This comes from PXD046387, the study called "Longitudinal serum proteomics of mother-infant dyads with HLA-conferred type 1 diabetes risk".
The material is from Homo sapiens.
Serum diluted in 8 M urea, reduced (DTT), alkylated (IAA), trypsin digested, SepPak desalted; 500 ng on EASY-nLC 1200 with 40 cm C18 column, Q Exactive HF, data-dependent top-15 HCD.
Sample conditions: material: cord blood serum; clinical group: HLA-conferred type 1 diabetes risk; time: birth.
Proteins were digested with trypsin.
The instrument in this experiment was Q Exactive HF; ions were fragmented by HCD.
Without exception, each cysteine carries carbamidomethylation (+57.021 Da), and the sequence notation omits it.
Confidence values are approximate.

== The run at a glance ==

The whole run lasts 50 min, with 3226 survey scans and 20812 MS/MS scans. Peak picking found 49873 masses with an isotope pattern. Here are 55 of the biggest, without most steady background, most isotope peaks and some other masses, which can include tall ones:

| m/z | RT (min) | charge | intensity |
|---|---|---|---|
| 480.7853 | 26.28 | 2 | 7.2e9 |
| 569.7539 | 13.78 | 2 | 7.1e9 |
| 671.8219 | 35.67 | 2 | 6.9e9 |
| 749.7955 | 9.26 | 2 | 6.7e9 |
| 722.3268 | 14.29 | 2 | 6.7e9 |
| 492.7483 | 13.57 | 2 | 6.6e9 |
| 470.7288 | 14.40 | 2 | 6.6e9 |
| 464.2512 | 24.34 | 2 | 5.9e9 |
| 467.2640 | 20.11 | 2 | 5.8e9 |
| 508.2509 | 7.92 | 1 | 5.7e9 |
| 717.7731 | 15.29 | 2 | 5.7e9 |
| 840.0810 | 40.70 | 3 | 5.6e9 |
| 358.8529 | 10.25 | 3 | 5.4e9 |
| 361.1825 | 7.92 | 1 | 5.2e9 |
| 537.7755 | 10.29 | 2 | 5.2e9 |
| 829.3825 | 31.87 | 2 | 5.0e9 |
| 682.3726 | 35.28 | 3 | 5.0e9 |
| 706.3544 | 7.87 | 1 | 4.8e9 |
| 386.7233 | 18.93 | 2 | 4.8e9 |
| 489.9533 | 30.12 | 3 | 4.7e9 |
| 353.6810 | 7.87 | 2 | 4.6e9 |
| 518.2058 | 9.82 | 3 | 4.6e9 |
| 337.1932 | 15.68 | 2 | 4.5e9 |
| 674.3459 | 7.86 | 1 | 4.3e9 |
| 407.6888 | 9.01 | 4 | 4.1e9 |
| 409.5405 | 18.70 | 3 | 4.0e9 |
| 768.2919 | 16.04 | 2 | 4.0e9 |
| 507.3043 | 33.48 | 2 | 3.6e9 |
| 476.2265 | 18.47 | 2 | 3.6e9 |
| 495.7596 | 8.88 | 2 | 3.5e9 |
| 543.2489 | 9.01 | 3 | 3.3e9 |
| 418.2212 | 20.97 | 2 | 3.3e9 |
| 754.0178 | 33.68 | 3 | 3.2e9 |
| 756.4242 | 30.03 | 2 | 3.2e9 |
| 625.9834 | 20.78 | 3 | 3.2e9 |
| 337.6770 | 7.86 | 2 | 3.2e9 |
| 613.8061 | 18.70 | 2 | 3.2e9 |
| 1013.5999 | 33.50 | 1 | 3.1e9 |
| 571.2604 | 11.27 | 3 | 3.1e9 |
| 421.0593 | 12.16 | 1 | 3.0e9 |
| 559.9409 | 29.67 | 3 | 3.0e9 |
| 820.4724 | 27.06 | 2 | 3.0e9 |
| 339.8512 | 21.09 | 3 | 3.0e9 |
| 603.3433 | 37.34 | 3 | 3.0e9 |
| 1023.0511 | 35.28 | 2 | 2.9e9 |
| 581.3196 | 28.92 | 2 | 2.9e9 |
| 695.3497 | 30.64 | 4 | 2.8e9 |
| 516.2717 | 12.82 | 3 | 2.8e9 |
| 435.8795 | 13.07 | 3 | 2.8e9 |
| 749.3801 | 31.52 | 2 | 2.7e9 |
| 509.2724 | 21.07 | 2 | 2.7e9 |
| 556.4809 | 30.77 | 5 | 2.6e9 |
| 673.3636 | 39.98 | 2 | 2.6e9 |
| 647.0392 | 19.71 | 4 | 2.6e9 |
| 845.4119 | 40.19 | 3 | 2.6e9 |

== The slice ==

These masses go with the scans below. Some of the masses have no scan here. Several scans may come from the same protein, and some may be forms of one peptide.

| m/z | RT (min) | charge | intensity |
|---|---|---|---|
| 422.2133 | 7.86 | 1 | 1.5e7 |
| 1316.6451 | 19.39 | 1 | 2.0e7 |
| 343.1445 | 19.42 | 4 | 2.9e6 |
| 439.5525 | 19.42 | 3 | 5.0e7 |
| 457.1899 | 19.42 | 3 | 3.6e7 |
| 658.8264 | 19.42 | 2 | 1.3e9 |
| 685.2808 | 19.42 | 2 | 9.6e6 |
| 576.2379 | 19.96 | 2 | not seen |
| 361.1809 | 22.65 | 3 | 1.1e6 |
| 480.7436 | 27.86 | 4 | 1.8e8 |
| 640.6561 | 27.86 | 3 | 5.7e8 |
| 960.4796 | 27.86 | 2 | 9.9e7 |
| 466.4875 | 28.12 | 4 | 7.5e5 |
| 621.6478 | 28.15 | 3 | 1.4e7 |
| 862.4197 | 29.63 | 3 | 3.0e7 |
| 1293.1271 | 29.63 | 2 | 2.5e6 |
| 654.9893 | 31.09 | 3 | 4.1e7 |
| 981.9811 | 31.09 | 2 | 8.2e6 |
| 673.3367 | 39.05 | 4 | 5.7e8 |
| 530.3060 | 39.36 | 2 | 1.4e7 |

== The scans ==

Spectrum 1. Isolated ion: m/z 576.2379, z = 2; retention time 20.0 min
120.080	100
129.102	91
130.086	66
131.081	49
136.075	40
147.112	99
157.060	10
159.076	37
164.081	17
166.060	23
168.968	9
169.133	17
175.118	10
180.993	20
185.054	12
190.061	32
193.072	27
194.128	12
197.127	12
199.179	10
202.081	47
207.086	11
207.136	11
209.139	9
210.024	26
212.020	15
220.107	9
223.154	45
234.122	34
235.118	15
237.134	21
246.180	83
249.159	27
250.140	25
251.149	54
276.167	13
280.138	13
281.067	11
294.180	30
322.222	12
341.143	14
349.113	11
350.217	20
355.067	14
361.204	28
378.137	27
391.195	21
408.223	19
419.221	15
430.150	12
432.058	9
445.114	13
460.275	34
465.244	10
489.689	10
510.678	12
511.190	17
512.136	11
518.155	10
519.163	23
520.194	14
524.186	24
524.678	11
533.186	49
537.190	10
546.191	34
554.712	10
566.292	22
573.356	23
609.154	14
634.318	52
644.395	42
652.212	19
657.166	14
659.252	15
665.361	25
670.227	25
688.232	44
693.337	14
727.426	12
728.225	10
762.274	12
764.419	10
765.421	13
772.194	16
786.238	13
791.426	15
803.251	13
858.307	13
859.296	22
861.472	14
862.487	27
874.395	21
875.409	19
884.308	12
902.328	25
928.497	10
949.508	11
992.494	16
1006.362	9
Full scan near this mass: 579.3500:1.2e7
Marked peaks: 147.112: y1 +K; 294.180: y2 +F; 408.223: y3 +N; 634.318: y5 +PE; 251.149: b2 +LH; 350.217: b3 +V; 518.155: b4 +D[Cation:Fe]; 129.102: y1-H2O; 130.086: y1-NH3; 276.167: y2-H2O; 391.195: y3-NH3; 223.154: a2; 322.222: a3; 341.143: internal PEN; 120.080: F immonium
Likeliest peptide: LHVDPENFK and an iron(III) ion in place of three protons (+52.911 Da), position not fixed by the fragments (highly likely, 90%)
Source protein: Hemoglobin subunit gamma-2 (HBG2, P69892) (or a close relative)

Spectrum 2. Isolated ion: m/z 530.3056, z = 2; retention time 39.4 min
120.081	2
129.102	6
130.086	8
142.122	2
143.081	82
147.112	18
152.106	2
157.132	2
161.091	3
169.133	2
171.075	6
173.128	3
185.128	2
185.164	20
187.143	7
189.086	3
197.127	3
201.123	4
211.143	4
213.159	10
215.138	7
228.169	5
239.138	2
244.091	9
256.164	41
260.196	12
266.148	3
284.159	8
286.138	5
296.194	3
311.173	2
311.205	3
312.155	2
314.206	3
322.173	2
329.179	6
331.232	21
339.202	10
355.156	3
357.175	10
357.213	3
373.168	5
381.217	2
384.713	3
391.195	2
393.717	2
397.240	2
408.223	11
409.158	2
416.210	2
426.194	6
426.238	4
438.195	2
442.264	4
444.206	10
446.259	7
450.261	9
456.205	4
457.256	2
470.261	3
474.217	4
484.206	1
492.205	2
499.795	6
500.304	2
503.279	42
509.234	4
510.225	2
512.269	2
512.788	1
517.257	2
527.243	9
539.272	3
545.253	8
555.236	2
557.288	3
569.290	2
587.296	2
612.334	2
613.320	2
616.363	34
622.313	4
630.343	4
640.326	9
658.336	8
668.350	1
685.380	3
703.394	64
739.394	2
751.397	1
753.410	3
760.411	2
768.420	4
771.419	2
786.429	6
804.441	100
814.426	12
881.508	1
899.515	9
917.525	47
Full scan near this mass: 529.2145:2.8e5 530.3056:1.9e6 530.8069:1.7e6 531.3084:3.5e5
Marked peaks: 147.112: y1 +K; 260.196: y2 +I; 331.232: y3 +A; 446.259: y4 +D; 503.279: y5 +G; 616.363: y6 +L; 703.394: y7 +S; 804.441: y8 +T; 917.525: y9 +L; 143.081: b1 +[Carbamyl]-V; 256.164: b2 +L; 357.213: b3 +T; 129.102: y1-H2O; 130.086: y1-NH3; 314.206: y3-NH3; 685.380: y7-H2O; 786.429: y8-H2O; 393.717: y8-H2O++; 899.515: y9-H2O; 450.261: y9-H2O++; 339.202: b3-H2O; 228.169: a2; 157.132: internal AI-CO; 161.091: internal TS-CO; 171.075: internal TS-H2O; 173.128: internal SL-CO; 185.128: internal AI; 187.143: internal LT-CO; 189.086: internal TS; 197.127: internal LT-H2O; 201.123: internal SL; 215.138: internal LT; 244.091: internal GDA; 286.138: internal LGD; 357.175: internal LGDA; 373.168: internal SLGD
Likeliest peptide: [Carbamyl]-VLTSLGDAIK (more likely than not, 80%)
Source protein: Hemoglobin subunit gamma-2 (HBG2, P69892) (or a close relative), if the peptide is right

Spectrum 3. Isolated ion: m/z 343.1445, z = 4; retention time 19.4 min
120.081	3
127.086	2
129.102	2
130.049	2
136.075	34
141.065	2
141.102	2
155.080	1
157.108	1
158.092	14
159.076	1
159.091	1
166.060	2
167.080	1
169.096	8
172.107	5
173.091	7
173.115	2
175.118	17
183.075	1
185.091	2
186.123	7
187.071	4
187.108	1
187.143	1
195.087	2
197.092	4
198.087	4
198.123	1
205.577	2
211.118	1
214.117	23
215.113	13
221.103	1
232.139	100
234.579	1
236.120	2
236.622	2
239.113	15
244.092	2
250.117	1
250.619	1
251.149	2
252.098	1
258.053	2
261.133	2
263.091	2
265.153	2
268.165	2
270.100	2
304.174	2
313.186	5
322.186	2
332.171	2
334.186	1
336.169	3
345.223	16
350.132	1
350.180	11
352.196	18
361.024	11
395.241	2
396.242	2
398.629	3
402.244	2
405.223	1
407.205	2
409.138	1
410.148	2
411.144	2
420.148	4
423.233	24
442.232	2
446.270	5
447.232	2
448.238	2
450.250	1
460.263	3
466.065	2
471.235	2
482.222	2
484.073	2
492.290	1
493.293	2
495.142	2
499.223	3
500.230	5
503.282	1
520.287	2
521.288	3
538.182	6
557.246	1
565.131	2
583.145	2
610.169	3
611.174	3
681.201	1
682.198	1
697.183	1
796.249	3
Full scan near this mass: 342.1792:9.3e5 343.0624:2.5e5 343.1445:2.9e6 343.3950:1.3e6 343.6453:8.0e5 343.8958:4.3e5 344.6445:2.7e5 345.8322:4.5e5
Marked peaks: 175.118: y1 +R; 232.139: y2 +G; 345.223: y3 +L; 173.115: y3++; 446.270: y4 +T; 214.117: b2 +VN; 313.186: b3 +V; 495.142: b4 +E[Cation:Fe]; 610.169: b5 +D; 681.201: b6 +A; 157.108: y1-H2O; 158.092: y1-NH3; 215.113: y2-NH3; 197.092: b2-NH3; 186.123: a2; 159.076: internal DA-CO; 187.071: internal DA; 244.092: internal DAG
Likeliest peptide: VNVEDAGGETLGR plus an iron(III) ion in place of three protons (+52.911 Da), site not determined (highly likely, 90%)
Source protein: Hemoglobin subunit gamma-2 (HBG2, P69892) (or a close relative)

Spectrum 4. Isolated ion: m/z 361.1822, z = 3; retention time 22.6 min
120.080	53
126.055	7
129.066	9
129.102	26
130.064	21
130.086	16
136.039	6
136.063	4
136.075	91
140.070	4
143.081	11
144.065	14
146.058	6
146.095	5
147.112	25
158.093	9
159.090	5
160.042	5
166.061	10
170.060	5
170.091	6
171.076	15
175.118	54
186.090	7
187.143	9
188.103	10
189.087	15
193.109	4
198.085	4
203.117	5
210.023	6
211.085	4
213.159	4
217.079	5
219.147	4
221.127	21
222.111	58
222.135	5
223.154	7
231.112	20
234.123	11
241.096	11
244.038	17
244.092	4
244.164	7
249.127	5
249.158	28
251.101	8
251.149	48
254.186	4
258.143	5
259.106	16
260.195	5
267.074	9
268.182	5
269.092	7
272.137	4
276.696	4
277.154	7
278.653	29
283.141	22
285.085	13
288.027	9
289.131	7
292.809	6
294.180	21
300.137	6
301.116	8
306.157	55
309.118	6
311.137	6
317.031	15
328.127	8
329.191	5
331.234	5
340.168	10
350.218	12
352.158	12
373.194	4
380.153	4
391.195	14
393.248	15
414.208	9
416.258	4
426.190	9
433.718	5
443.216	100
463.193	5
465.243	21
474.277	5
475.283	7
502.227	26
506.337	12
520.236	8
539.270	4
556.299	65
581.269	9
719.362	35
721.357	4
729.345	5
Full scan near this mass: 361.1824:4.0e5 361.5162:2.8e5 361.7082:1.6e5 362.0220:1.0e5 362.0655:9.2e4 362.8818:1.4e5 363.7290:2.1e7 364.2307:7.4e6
Relative to scan 1, this peptide measures about 69.94 Da lighter. The peaks in common include scan 1's b2, b3, y1 and y2.
Marked peaks: 147.112: y1 +K; 294.180: y2 +F; 391.195: y3 +N[Ammonia-loss]; 520.236: y4 +E; 251.149: b2 +LH; 350.218: b3 +V; 465.243: b4 +D; 129.102: y1-H2O; 130.086: y1-NH3; 277.154: y2-NH3; 502.227: y4-H2O; 223.154: a2; 120.080: F immonium
Likeliest peptide: LHVDPEN[Ammonia-loss]FK (more likely than not, 75%)
Source protein: Hemoglobin subunit gamma-2 (HBG2, P69892) (or a close relative), if the peptide is right

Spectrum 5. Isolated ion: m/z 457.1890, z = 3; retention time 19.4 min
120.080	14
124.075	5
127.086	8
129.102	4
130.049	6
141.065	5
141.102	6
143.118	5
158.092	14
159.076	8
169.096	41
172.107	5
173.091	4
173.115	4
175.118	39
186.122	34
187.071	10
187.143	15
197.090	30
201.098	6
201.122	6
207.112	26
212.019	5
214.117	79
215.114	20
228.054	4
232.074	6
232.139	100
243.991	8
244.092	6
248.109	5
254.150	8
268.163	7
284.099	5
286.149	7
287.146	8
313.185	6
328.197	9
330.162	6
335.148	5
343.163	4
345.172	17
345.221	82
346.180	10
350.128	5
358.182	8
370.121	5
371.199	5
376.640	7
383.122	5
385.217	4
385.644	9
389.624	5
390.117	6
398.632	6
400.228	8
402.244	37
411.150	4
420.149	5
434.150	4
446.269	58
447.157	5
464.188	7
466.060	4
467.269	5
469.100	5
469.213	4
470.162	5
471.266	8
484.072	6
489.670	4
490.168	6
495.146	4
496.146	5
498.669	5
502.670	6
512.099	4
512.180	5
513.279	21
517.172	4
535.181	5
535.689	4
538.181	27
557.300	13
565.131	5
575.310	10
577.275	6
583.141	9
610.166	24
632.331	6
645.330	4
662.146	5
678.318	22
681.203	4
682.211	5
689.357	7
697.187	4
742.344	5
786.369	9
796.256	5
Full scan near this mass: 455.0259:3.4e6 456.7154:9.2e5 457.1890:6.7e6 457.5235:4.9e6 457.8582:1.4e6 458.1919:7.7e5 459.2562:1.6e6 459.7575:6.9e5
The same neutral mass as scan 3, in a different charge state and at about the same time. Shared peaks include that scan's b3, b5, b6, y1, y2, y3, y3++ and y4.
Marked peaks: 175.118: y1 +R; 232.139: y2 +G; 345.221: y3 +L; 173.115: y3++; 446.269: y4 +T; 575.310: y5 +E; 632.331: y6 +G; 689.357: y7 +G; 214.117: b2 +VN; 313.185: b3 +V; 610.166: b5 +E[Cation:Fe]D; 681.203: b6 +A; 158.092: y1-NH3; 215.114: y2-NH3; 328.197: y3-NH3; 557.300: y5-H2O; 197.090: b2-NH3; 186.122: a2; 159.076: internal DA-CO; 187.071: internal DA; 244.092: internal DAG
Likeliest peptide: VNVEDAGGETLGR with an iron(III) ion in place of three protons (+52.911 Da); the site is not settled (highly likely, 90%)
Source protein: Hemoglobin subunit gamma-2 (HBG2, P69892) (or a close relative)

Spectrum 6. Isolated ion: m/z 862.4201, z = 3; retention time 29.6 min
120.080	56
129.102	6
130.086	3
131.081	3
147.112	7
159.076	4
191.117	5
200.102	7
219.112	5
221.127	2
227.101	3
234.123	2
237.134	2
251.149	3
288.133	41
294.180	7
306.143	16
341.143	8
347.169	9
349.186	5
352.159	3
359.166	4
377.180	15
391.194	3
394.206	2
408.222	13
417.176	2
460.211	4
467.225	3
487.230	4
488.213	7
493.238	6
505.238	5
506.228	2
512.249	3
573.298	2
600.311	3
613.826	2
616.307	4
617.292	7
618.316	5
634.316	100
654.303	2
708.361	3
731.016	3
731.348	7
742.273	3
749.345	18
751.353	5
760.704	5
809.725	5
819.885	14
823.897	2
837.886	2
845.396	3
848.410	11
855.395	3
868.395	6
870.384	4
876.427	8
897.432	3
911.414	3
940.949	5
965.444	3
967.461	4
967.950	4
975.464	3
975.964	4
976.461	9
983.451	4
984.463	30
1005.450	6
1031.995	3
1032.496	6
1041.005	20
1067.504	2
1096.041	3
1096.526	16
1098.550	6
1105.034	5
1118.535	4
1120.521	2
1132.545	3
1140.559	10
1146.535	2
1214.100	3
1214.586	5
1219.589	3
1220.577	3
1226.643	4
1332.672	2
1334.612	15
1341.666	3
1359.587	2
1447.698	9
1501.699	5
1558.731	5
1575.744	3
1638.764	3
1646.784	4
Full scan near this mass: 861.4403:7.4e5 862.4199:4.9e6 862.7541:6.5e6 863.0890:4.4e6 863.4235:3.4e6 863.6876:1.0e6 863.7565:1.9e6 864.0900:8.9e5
Compared with scan 1, the neutral mass is about 1433.78 Da heavier. Shared peaks include that scan's y1, y2, y3 and y5.
Marked peaks: 147.112: y1 +K; 294.180: y2 +F; 408.222: y3 +N; 634.316: y5 +PE; 749.345: y6 +D; 848.410: y7 +V; 493.238: y8++ +H; 1098.550: y9 +L; 1226.643: y10 +K; 613.826: y10++; 1341.666: y11 +D; 1501.699: y12 +C; 751.353: y12++; 1638.764: y13 +H; 819.885: y13++; 876.427: y14++ +L; 940.949: y15++ +E; 984.463: y16++ +S; 1041.005: y17++ +L; 1105.034: y18++ +Q; 1140.559: y19++ +A; 760.704: y19+++; 809.725: y20+++ +F; 159.076: b2 +GT; 306.143: b3 +F; 377.180: b4 +A; 505.238: b5 +Q; 618.316: b6 +L; 1359.587: b12; 976.461: b17++; 1146.535: b20++ +PEN; 129.102: y1-H2O; 130.086: y1-NH3; 391.194: y3-NH3; 616.307: y5-H2O; 617.292: y5-NH3; 967.461: y8-H2O; 975.464: y16-H2O++; 1031.995: y17-H2O++; 1032.496: y17-NH3++; 1096.526: y18-NH3++; 288.133: b3-H2O; 359.166: b4-H2O; 487.230: b5-H2O; 488.213: b5-NH3; 600.311: b6-H2O; 1067.504: b10-NH3; 967.950: b17-NH3++; 131.081: a2; 349.186: a4; 191.117: internal FA-CO; 200.102: internal AQ; 219.112: internal FA; 227.101: internal PE; 237.134: internal HV; 251.149: internal LH; 341.143: internal PEN; 347.169: internal FAQ; 352.159: internal HVD; 467.225: internal SELH; 120.080: F immonium; 975.964: y16-H2O++ isotope
Likeliest peptide: GTFAQLSELHCDKLHVDPENFK (almost certain, 99%)
Source protein: Hemoglobin subunit gamma-2 (HBG2, P69892) (or a close relative)

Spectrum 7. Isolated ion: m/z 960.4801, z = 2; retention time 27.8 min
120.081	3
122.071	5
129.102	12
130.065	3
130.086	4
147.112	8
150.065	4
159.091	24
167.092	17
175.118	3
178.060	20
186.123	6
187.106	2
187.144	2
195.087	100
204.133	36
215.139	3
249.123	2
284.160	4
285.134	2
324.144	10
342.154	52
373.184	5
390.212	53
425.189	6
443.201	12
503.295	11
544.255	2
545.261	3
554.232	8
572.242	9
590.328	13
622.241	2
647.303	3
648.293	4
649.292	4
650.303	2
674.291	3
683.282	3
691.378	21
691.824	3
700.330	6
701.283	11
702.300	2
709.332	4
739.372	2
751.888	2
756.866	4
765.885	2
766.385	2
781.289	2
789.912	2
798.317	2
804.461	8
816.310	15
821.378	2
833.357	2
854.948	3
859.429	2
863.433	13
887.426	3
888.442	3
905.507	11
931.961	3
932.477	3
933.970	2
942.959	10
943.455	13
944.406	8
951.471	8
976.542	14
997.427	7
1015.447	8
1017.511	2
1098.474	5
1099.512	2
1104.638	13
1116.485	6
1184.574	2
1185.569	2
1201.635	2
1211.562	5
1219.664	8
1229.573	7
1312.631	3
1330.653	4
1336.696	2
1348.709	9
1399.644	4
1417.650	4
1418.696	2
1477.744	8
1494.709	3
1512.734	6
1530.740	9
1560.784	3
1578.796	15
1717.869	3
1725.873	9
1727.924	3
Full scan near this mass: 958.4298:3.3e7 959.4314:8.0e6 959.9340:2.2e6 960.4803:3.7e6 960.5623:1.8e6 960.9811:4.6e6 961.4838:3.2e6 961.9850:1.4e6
Marked peaks: 147.112: y1 +K; 204.133: y2 +G; 390.212: y3 +W; 503.295: y4 +L; 590.328: y5 +S; 691.378: y6 +T; 804.461: y7 +I; 905.507: y8 +T; 976.542: y9 +A; 1104.638: y10 +K; 1219.664: y11 +D; 1348.709: y12 +E; 1477.744: y13 +E; 739.372: y13++; 1578.796: y14 +T; 789.912: y14++; 1725.873: y15 +F; 863.433: y15++; 931.961: y16++ +H; 195.087: b2 +GH; 342.154: b3 +F; 443.201: b4 +T; 572.242: b5 +E; 701.283: b6 +E; 816.310: b7 +D; 944.406: b8 +K; 1015.447: b9 +A; 1116.485: b10 +T; 1229.573: b11 +I; 1417.650: b13 +TS; 709.332: b13++; 1530.740: b14 +L; 887.426: b16++ +WG; 129.102: y1-H2O; 130.086: y1-NH3; 186.123: y2-H2O; 187.106: y2-NH3; 373.184: y3-NH3; 1201.635: y11-H2O; 1560.784: y14-H2O; 324.144: b3-H2O; 425.189: b4-H2O; 554.232: b5-H2O; 683.282: b6-H2O; 997.427: b9-H2O; 1098.474: b10-H2O; 1211.562: b11-H2O; 1399.644: b13-H2O; 700.330: b13-H2O++; 1512.734: b14-H2O; 756.866: b14-H2O++; 167.092: a2; 951.471: parent-H2O++; 187.144: internal TI-CO; 215.139: internal TI; 249.123: internal FT; 285.134: internal HF; 120.081: F immonium; 159.091: W immonium
Likeliest peptide: GHFTEEDKATITSLWGK (almost certain, 99%)
Source protein: Hemoglobin subunit gamma-2 (HBG2, P69892) (or a close relative)

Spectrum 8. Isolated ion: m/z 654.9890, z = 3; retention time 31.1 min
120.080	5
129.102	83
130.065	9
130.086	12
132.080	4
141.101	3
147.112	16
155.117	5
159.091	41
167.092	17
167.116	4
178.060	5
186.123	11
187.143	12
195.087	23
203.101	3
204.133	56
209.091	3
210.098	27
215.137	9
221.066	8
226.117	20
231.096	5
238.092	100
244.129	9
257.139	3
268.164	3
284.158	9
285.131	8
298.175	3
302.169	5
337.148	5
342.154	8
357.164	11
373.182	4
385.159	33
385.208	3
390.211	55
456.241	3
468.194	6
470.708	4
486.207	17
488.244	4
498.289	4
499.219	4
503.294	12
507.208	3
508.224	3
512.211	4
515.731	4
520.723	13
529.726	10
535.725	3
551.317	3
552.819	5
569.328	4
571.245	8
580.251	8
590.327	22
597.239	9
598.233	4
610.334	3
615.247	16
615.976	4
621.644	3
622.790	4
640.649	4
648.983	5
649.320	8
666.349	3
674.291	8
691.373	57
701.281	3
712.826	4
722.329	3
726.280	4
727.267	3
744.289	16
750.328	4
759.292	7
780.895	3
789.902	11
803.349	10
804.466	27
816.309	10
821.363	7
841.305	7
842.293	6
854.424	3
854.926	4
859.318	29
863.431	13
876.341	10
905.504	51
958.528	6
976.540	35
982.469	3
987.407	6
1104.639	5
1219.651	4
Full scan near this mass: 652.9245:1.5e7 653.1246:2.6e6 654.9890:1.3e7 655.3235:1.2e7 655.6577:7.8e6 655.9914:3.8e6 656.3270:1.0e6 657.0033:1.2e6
Relative to scan 7, the neutral mass is about 43.00 Da heavier. Shared peaks include that scan's y6, y7, y8, y9, y10, y11, y14++ and y15++. Shifted by that mass: scan 7's b2 to 238.092, b3 to 385.159, b4 to 486.207, b5 to 615.247, b6 to 744.289.
Marked peaks: 147.112: y1 +K; 204.133: y2 +G; 390.211: y3 +W; 503.294: y4 +L; 590.327: y5 +S; 691.373: y6 +T; 804.466: y7 +I; 905.504: y8 +T; 976.540: y9 +A; 1104.639: y10 +K; 552.819: y10++; 1219.651: y11 +D; 610.334: y11++; 789.902: y14++ +TEE; 863.431: y15++ +F; 621.644: y16+++ +H; 238.092: b2 +[Carbamyl]-GH; 385.159: b3 +F; 486.207: b4 +T; 615.247: b5 +E; 744.289: b6 +E; 859.318: b7 +D; 987.407: b8 +K; 529.726: b9++ +A; 580.251: b10++ +T; 129.102: y1-H2O; 130.086: y1-NH3; 186.123: y2-H2O; 373.182: y3-NH3; 958.528: y9-H2O; 666.349: y12-NH3++; 780.895: y14-H2O++; 854.424: y15-H2O++; 854.926: y15-NH3++; 468.194: b4-H2O; 597.239: b5-H2O; 726.280: b6-H2O; 841.305: b7-H2O; 520.723: b9-H2O++; 571.245: b10-H2O++; 210.098: a2; 357.164: a3; 648.983: parent-H2O+++; 187.143: internal TI-CO; 203.101: internal TE-CO; 215.137: internal TI; 231.096: internal TE; 244.129: internal DK; 257.139: internal HF-CO; 284.158: internal ITS-H2O; 285.131: internal HF; 302.169: internal ITS; 488.244: internal TSLW; 507.208: internal FTEE; 120.080: F immonium; 159.091: W immonium; 649.320: parent-H2O+++ isotope
Likeliest peptide: [Carbamyl]-GHFTEEDKATITSLWGK (highly likely, 90%)
Source protein: Hemoglobin subunit gamma-2 (HBG2, P69892) (or a close relative)

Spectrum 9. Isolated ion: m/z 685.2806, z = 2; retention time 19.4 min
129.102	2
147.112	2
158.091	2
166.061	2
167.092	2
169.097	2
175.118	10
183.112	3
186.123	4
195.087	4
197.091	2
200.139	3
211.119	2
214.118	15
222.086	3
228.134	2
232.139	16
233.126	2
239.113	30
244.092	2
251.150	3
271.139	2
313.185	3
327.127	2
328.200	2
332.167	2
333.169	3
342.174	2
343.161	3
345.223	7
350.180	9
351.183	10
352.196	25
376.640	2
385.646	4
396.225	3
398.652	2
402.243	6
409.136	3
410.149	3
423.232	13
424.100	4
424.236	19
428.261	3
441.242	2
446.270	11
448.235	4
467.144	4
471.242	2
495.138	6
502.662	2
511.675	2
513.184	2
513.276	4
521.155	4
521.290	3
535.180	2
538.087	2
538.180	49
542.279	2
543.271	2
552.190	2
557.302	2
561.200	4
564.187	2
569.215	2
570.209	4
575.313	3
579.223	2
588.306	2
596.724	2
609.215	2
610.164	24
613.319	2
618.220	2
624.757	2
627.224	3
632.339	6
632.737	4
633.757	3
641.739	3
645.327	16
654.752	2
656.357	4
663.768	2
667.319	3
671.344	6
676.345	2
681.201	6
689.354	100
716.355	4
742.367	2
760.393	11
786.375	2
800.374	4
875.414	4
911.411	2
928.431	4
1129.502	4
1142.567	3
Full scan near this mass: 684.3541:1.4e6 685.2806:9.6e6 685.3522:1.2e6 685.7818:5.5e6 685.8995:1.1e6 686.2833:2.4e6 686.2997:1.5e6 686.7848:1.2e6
The same neutral mass as scan 5, in a different charge state and at about the same time. The peaks in common include that scan's b6, y1, y2, y3, y4, y5, y6 and y7.
Marked peaks: 175.118: y1 +R; 232.139: y2 +G; 345.223: y3 +L; 446.270: y4 +T; 575.313: y5 +E; 632.339: y6 +G; 689.354: y7 +G; 760.393: y8 +A; 875.414: y9 +D; 214.118: b2 +VN; 313.185: b3 +V; 495.138: b4 +E[Cation:Fe]; 610.164: b5 +D; 681.201: b6 +A; 158.091: y1-NH3; 328.200: y3-NH3; 428.261: y4-H2O; 557.302: y5-H2O; 671.344: y7-H2O; 570.209: y11-NH3++; 197.091: b2-NH3; 186.123: a2; 467.144: a4; 244.092: internal DAG
Likeliest peptide: VNVEDAGGETLGR, carrying an iron(III) ion in place of three protons (+52.911 Da) at an undetermined site (highly likely, 90%)
Source protein: Hemoglobin subunit gamma-2 (HBG2, P69892) (or a close relative)

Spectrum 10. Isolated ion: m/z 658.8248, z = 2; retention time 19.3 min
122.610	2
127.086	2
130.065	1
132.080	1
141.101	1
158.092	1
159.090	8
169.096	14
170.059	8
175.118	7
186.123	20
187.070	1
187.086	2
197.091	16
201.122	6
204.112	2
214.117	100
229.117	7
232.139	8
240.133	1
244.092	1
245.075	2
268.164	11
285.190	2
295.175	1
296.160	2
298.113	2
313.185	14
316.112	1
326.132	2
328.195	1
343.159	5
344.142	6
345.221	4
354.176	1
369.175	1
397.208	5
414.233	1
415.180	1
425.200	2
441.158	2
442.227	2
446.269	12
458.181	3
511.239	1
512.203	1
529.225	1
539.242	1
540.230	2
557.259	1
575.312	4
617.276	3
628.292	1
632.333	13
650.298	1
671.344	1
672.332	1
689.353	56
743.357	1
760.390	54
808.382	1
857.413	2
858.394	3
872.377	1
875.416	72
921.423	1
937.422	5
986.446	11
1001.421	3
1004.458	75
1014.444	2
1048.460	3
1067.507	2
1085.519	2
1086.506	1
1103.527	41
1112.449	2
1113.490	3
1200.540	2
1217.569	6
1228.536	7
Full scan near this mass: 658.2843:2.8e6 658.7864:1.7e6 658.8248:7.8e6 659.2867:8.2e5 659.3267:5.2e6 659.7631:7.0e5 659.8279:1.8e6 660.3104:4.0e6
Compared with scan 5, this peptide measures about 52.91 Da lighter. Shared peaks include scan 5's b3, y1, y2, y3, y4, y5, y6 and y7. Moved by the same mass: that scan's b6 to 628.292.
Marked peaks: 175.118: y1 +R; 232.139: y2 +G; 345.221: y3 +L; 446.269: y4 +T; 575.312: y5 +E; 632.333: y6 +G; 689.353: y7 +G; 760.390: y8 +A; 875.416: y9 +D; 1004.458: y10 +E; 1103.527: y11 +V; 1217.569: y12 +N; 214.117: b2 +VN; 313.185: b3 +V; 442.227: b4 +E; 628.292: b6 +DA; 158.092: y1-NH3; 328.195: y3-NH3; 671.344: y7-H2O; 672.332: y7-NH3; 743.357: y8-NH3; 857.413: y9-H2O; 858.394: y9-NH3; 986.446: y10-H2O; 1086.506: y11-NH3; 1200.540: y12-NH3; 197.091: b2-NH3; 295.175: b3-H2O; 296.160: b3-NH3; 425.200: b4-NH3; 539.242: b5-H2O; 540.230: b5-NH3; 186.123: a2; 285.190: a3; 414.233: a4; 187.070: internal DA; 201.122: internal VE-CO; 229.117: internal VE; 244.092: internal DAG; 245.075: internal ED; 316.112: internal EDA; 326.132: internal VED-H2O; 343.159: internal NVE; 344.142: internal VED; 415.180: internal VEDA
Likeliest peptide: VNVEDAGGETLGR (almost certain, 99%)
Source protein: Hemoglobin subunit gamma-2 (HBG2, P69892) (or a close relative)

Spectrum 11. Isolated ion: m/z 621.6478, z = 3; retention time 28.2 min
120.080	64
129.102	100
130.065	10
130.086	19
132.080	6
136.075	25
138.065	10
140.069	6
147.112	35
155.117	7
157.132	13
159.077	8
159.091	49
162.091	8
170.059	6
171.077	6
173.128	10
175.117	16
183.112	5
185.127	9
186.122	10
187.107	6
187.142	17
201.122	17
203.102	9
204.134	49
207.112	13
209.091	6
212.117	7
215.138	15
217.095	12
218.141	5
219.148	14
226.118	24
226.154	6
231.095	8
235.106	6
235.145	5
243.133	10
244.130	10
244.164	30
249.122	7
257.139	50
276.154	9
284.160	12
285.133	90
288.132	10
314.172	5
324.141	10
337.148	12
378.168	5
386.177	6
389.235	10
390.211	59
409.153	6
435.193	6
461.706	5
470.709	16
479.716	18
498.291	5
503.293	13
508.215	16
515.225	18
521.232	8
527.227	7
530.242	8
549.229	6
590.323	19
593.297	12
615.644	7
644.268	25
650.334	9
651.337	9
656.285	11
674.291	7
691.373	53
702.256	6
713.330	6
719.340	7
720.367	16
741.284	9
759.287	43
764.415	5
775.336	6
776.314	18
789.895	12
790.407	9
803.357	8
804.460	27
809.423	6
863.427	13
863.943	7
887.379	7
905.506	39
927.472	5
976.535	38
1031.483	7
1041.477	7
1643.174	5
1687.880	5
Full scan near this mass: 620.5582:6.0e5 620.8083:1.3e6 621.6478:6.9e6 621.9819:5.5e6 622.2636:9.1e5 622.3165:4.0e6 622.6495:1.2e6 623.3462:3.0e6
Relative to scan 7, this peptide measures about 57.02 Da lighter. Recurring here: that scan's y4, y5, y6, y7, y8, y9, y14++ and y15++. Moved by the same mass: scan 7's b3 to 285.133 (b2 here), b4 to 386.177 (b3 here), b5 to 515.225 (b4 here), b6 to 644.268 (b5 here), b7 to 759.287 (b6 here).
Marked peaks: 147.112: y1 +K; 204.134: y2 +G; 390.211: y3 +W; 503.293: y4 +L; 590.323: y5 +S; 691.373: y6 +T; 804.460: y7 +I; 905.506: y8 +T; 976.535: y9 +A; 789.895: y14++; 863.427: y15++ +F; 285.133: b2 +HF; 386.177: b3 +T; 515.225: b4 +E; 644.268: b5 +E; 759.287: b6 +D; 887.379: b7 +K; 479.716: b8++ +A; 530.242: b9++ +T; 129.102: y1-H2O; 130.086: y1-NH3; 186.122: y2-H2O; 187.107: y2-NH3; 741.284: b6-H2O; 435.193: b7-H2O++; 470.709: b8-H2O++; 1041.477: b9-H2O; 521.232: b9-H2O++; 257.139: a2; 615.644: parent-H2O+++; 173.128: internal SL-CO; 183.112: internal SL-H2O; 187.142: internal TI-CO; 201.122: internal SL; 203.102: internal TE-CO; 215.138: internal TI; 231.095: internal TE; 244.130: internal DK; 249.122: internal FT; 120.080: F immonium; 159.091: W immonium
Likeliest peptide: HFTEEDKATITSLWGK (almost certain, 99%)
Source protein: Hemoglobin subunit gamma-2 (HBG2, P69892) (or a close relative)

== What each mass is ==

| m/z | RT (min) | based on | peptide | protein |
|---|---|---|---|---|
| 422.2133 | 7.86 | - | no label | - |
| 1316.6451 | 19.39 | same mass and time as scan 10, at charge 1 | VNVEDAGGETLGR | HBG2 (or a close relative) |
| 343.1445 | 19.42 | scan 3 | VNVEDAGGETLGR with an iron(III) ion in place of three protons (+52.911 Da); the site is not settled | HBG2 (or a close relative) |
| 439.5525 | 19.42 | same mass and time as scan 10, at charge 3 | VNVEDAGGETLGR | HBG2 (or a close relative) |
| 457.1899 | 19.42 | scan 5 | VNVEDAGGETLGR with an iron(III) ion in place of three protons (+52.911 Da) (unlocalised) | HBG2 (or a close relative) |
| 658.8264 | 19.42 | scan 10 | VNVEDAGGETLGR | HBG2 (or a close relative) |
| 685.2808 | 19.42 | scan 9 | VNVEDAGGETLGR and an iron(III) ion in place of three protons (+52.911 Da), position not fixed by the fragments | HBG2 (or a close relative) |
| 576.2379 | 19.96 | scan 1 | LHVDPENFK with an iron(III) ion in place of three protons (+52.911 Da) (unlocalised) | HBG2 (or a close relative) |
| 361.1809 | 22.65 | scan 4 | LHVDPEN[Ammonia-loss]FK (uncertain) | HBG2 (or a close relative), if the peptide is right |
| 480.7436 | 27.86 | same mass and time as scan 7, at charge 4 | GHFTEEDKATITSLWGK | HBG2 (or a close relative) |
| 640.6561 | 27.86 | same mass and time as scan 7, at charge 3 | GHFTEEDKATITSLWGK | HBG2 (or a close relative) |
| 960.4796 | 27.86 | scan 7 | GHFTEEDKATITSLWGK | HBG2 (or a close relative) |
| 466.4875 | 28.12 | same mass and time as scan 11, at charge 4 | HFTEEDKATITSLWGK | HBG2 (or a close relative) |
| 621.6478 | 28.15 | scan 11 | HFTEEDKATITSLWGK | HBG2 (or a close relative) |
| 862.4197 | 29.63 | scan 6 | GTFAQLSELHCDKLHVDPENFK | HBG2 (or a close relative) |
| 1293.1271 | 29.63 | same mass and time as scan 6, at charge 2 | GTFAQLSELHCDKLHVDPENFK | HBG2 (or a close relative) |
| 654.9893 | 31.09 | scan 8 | [Carbamyl]-GHFTEEDKATITSLWGK | HBG2 (or a close relative) |
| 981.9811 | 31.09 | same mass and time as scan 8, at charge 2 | [Carbamyl]-GHFTEEDKATITSLWGK | HBG2 (or a close relative) |
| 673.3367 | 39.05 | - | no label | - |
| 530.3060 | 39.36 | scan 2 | [Carbamyl]-VLTSLGDAIK (uncertain) | HBG2 (or a close relative), if the peptide is right |

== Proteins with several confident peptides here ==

- Scans 1, 3, 5, 6, 7, 8, 9, 10 and 11: 5 peptides of Hemoglobin subunit gamma-2 (HBG2, P69892). These scans cover residues 2-31 and 84-105 of its 147 residues. Each could also come from a close relative. Scans 2 and 4 may belong here too.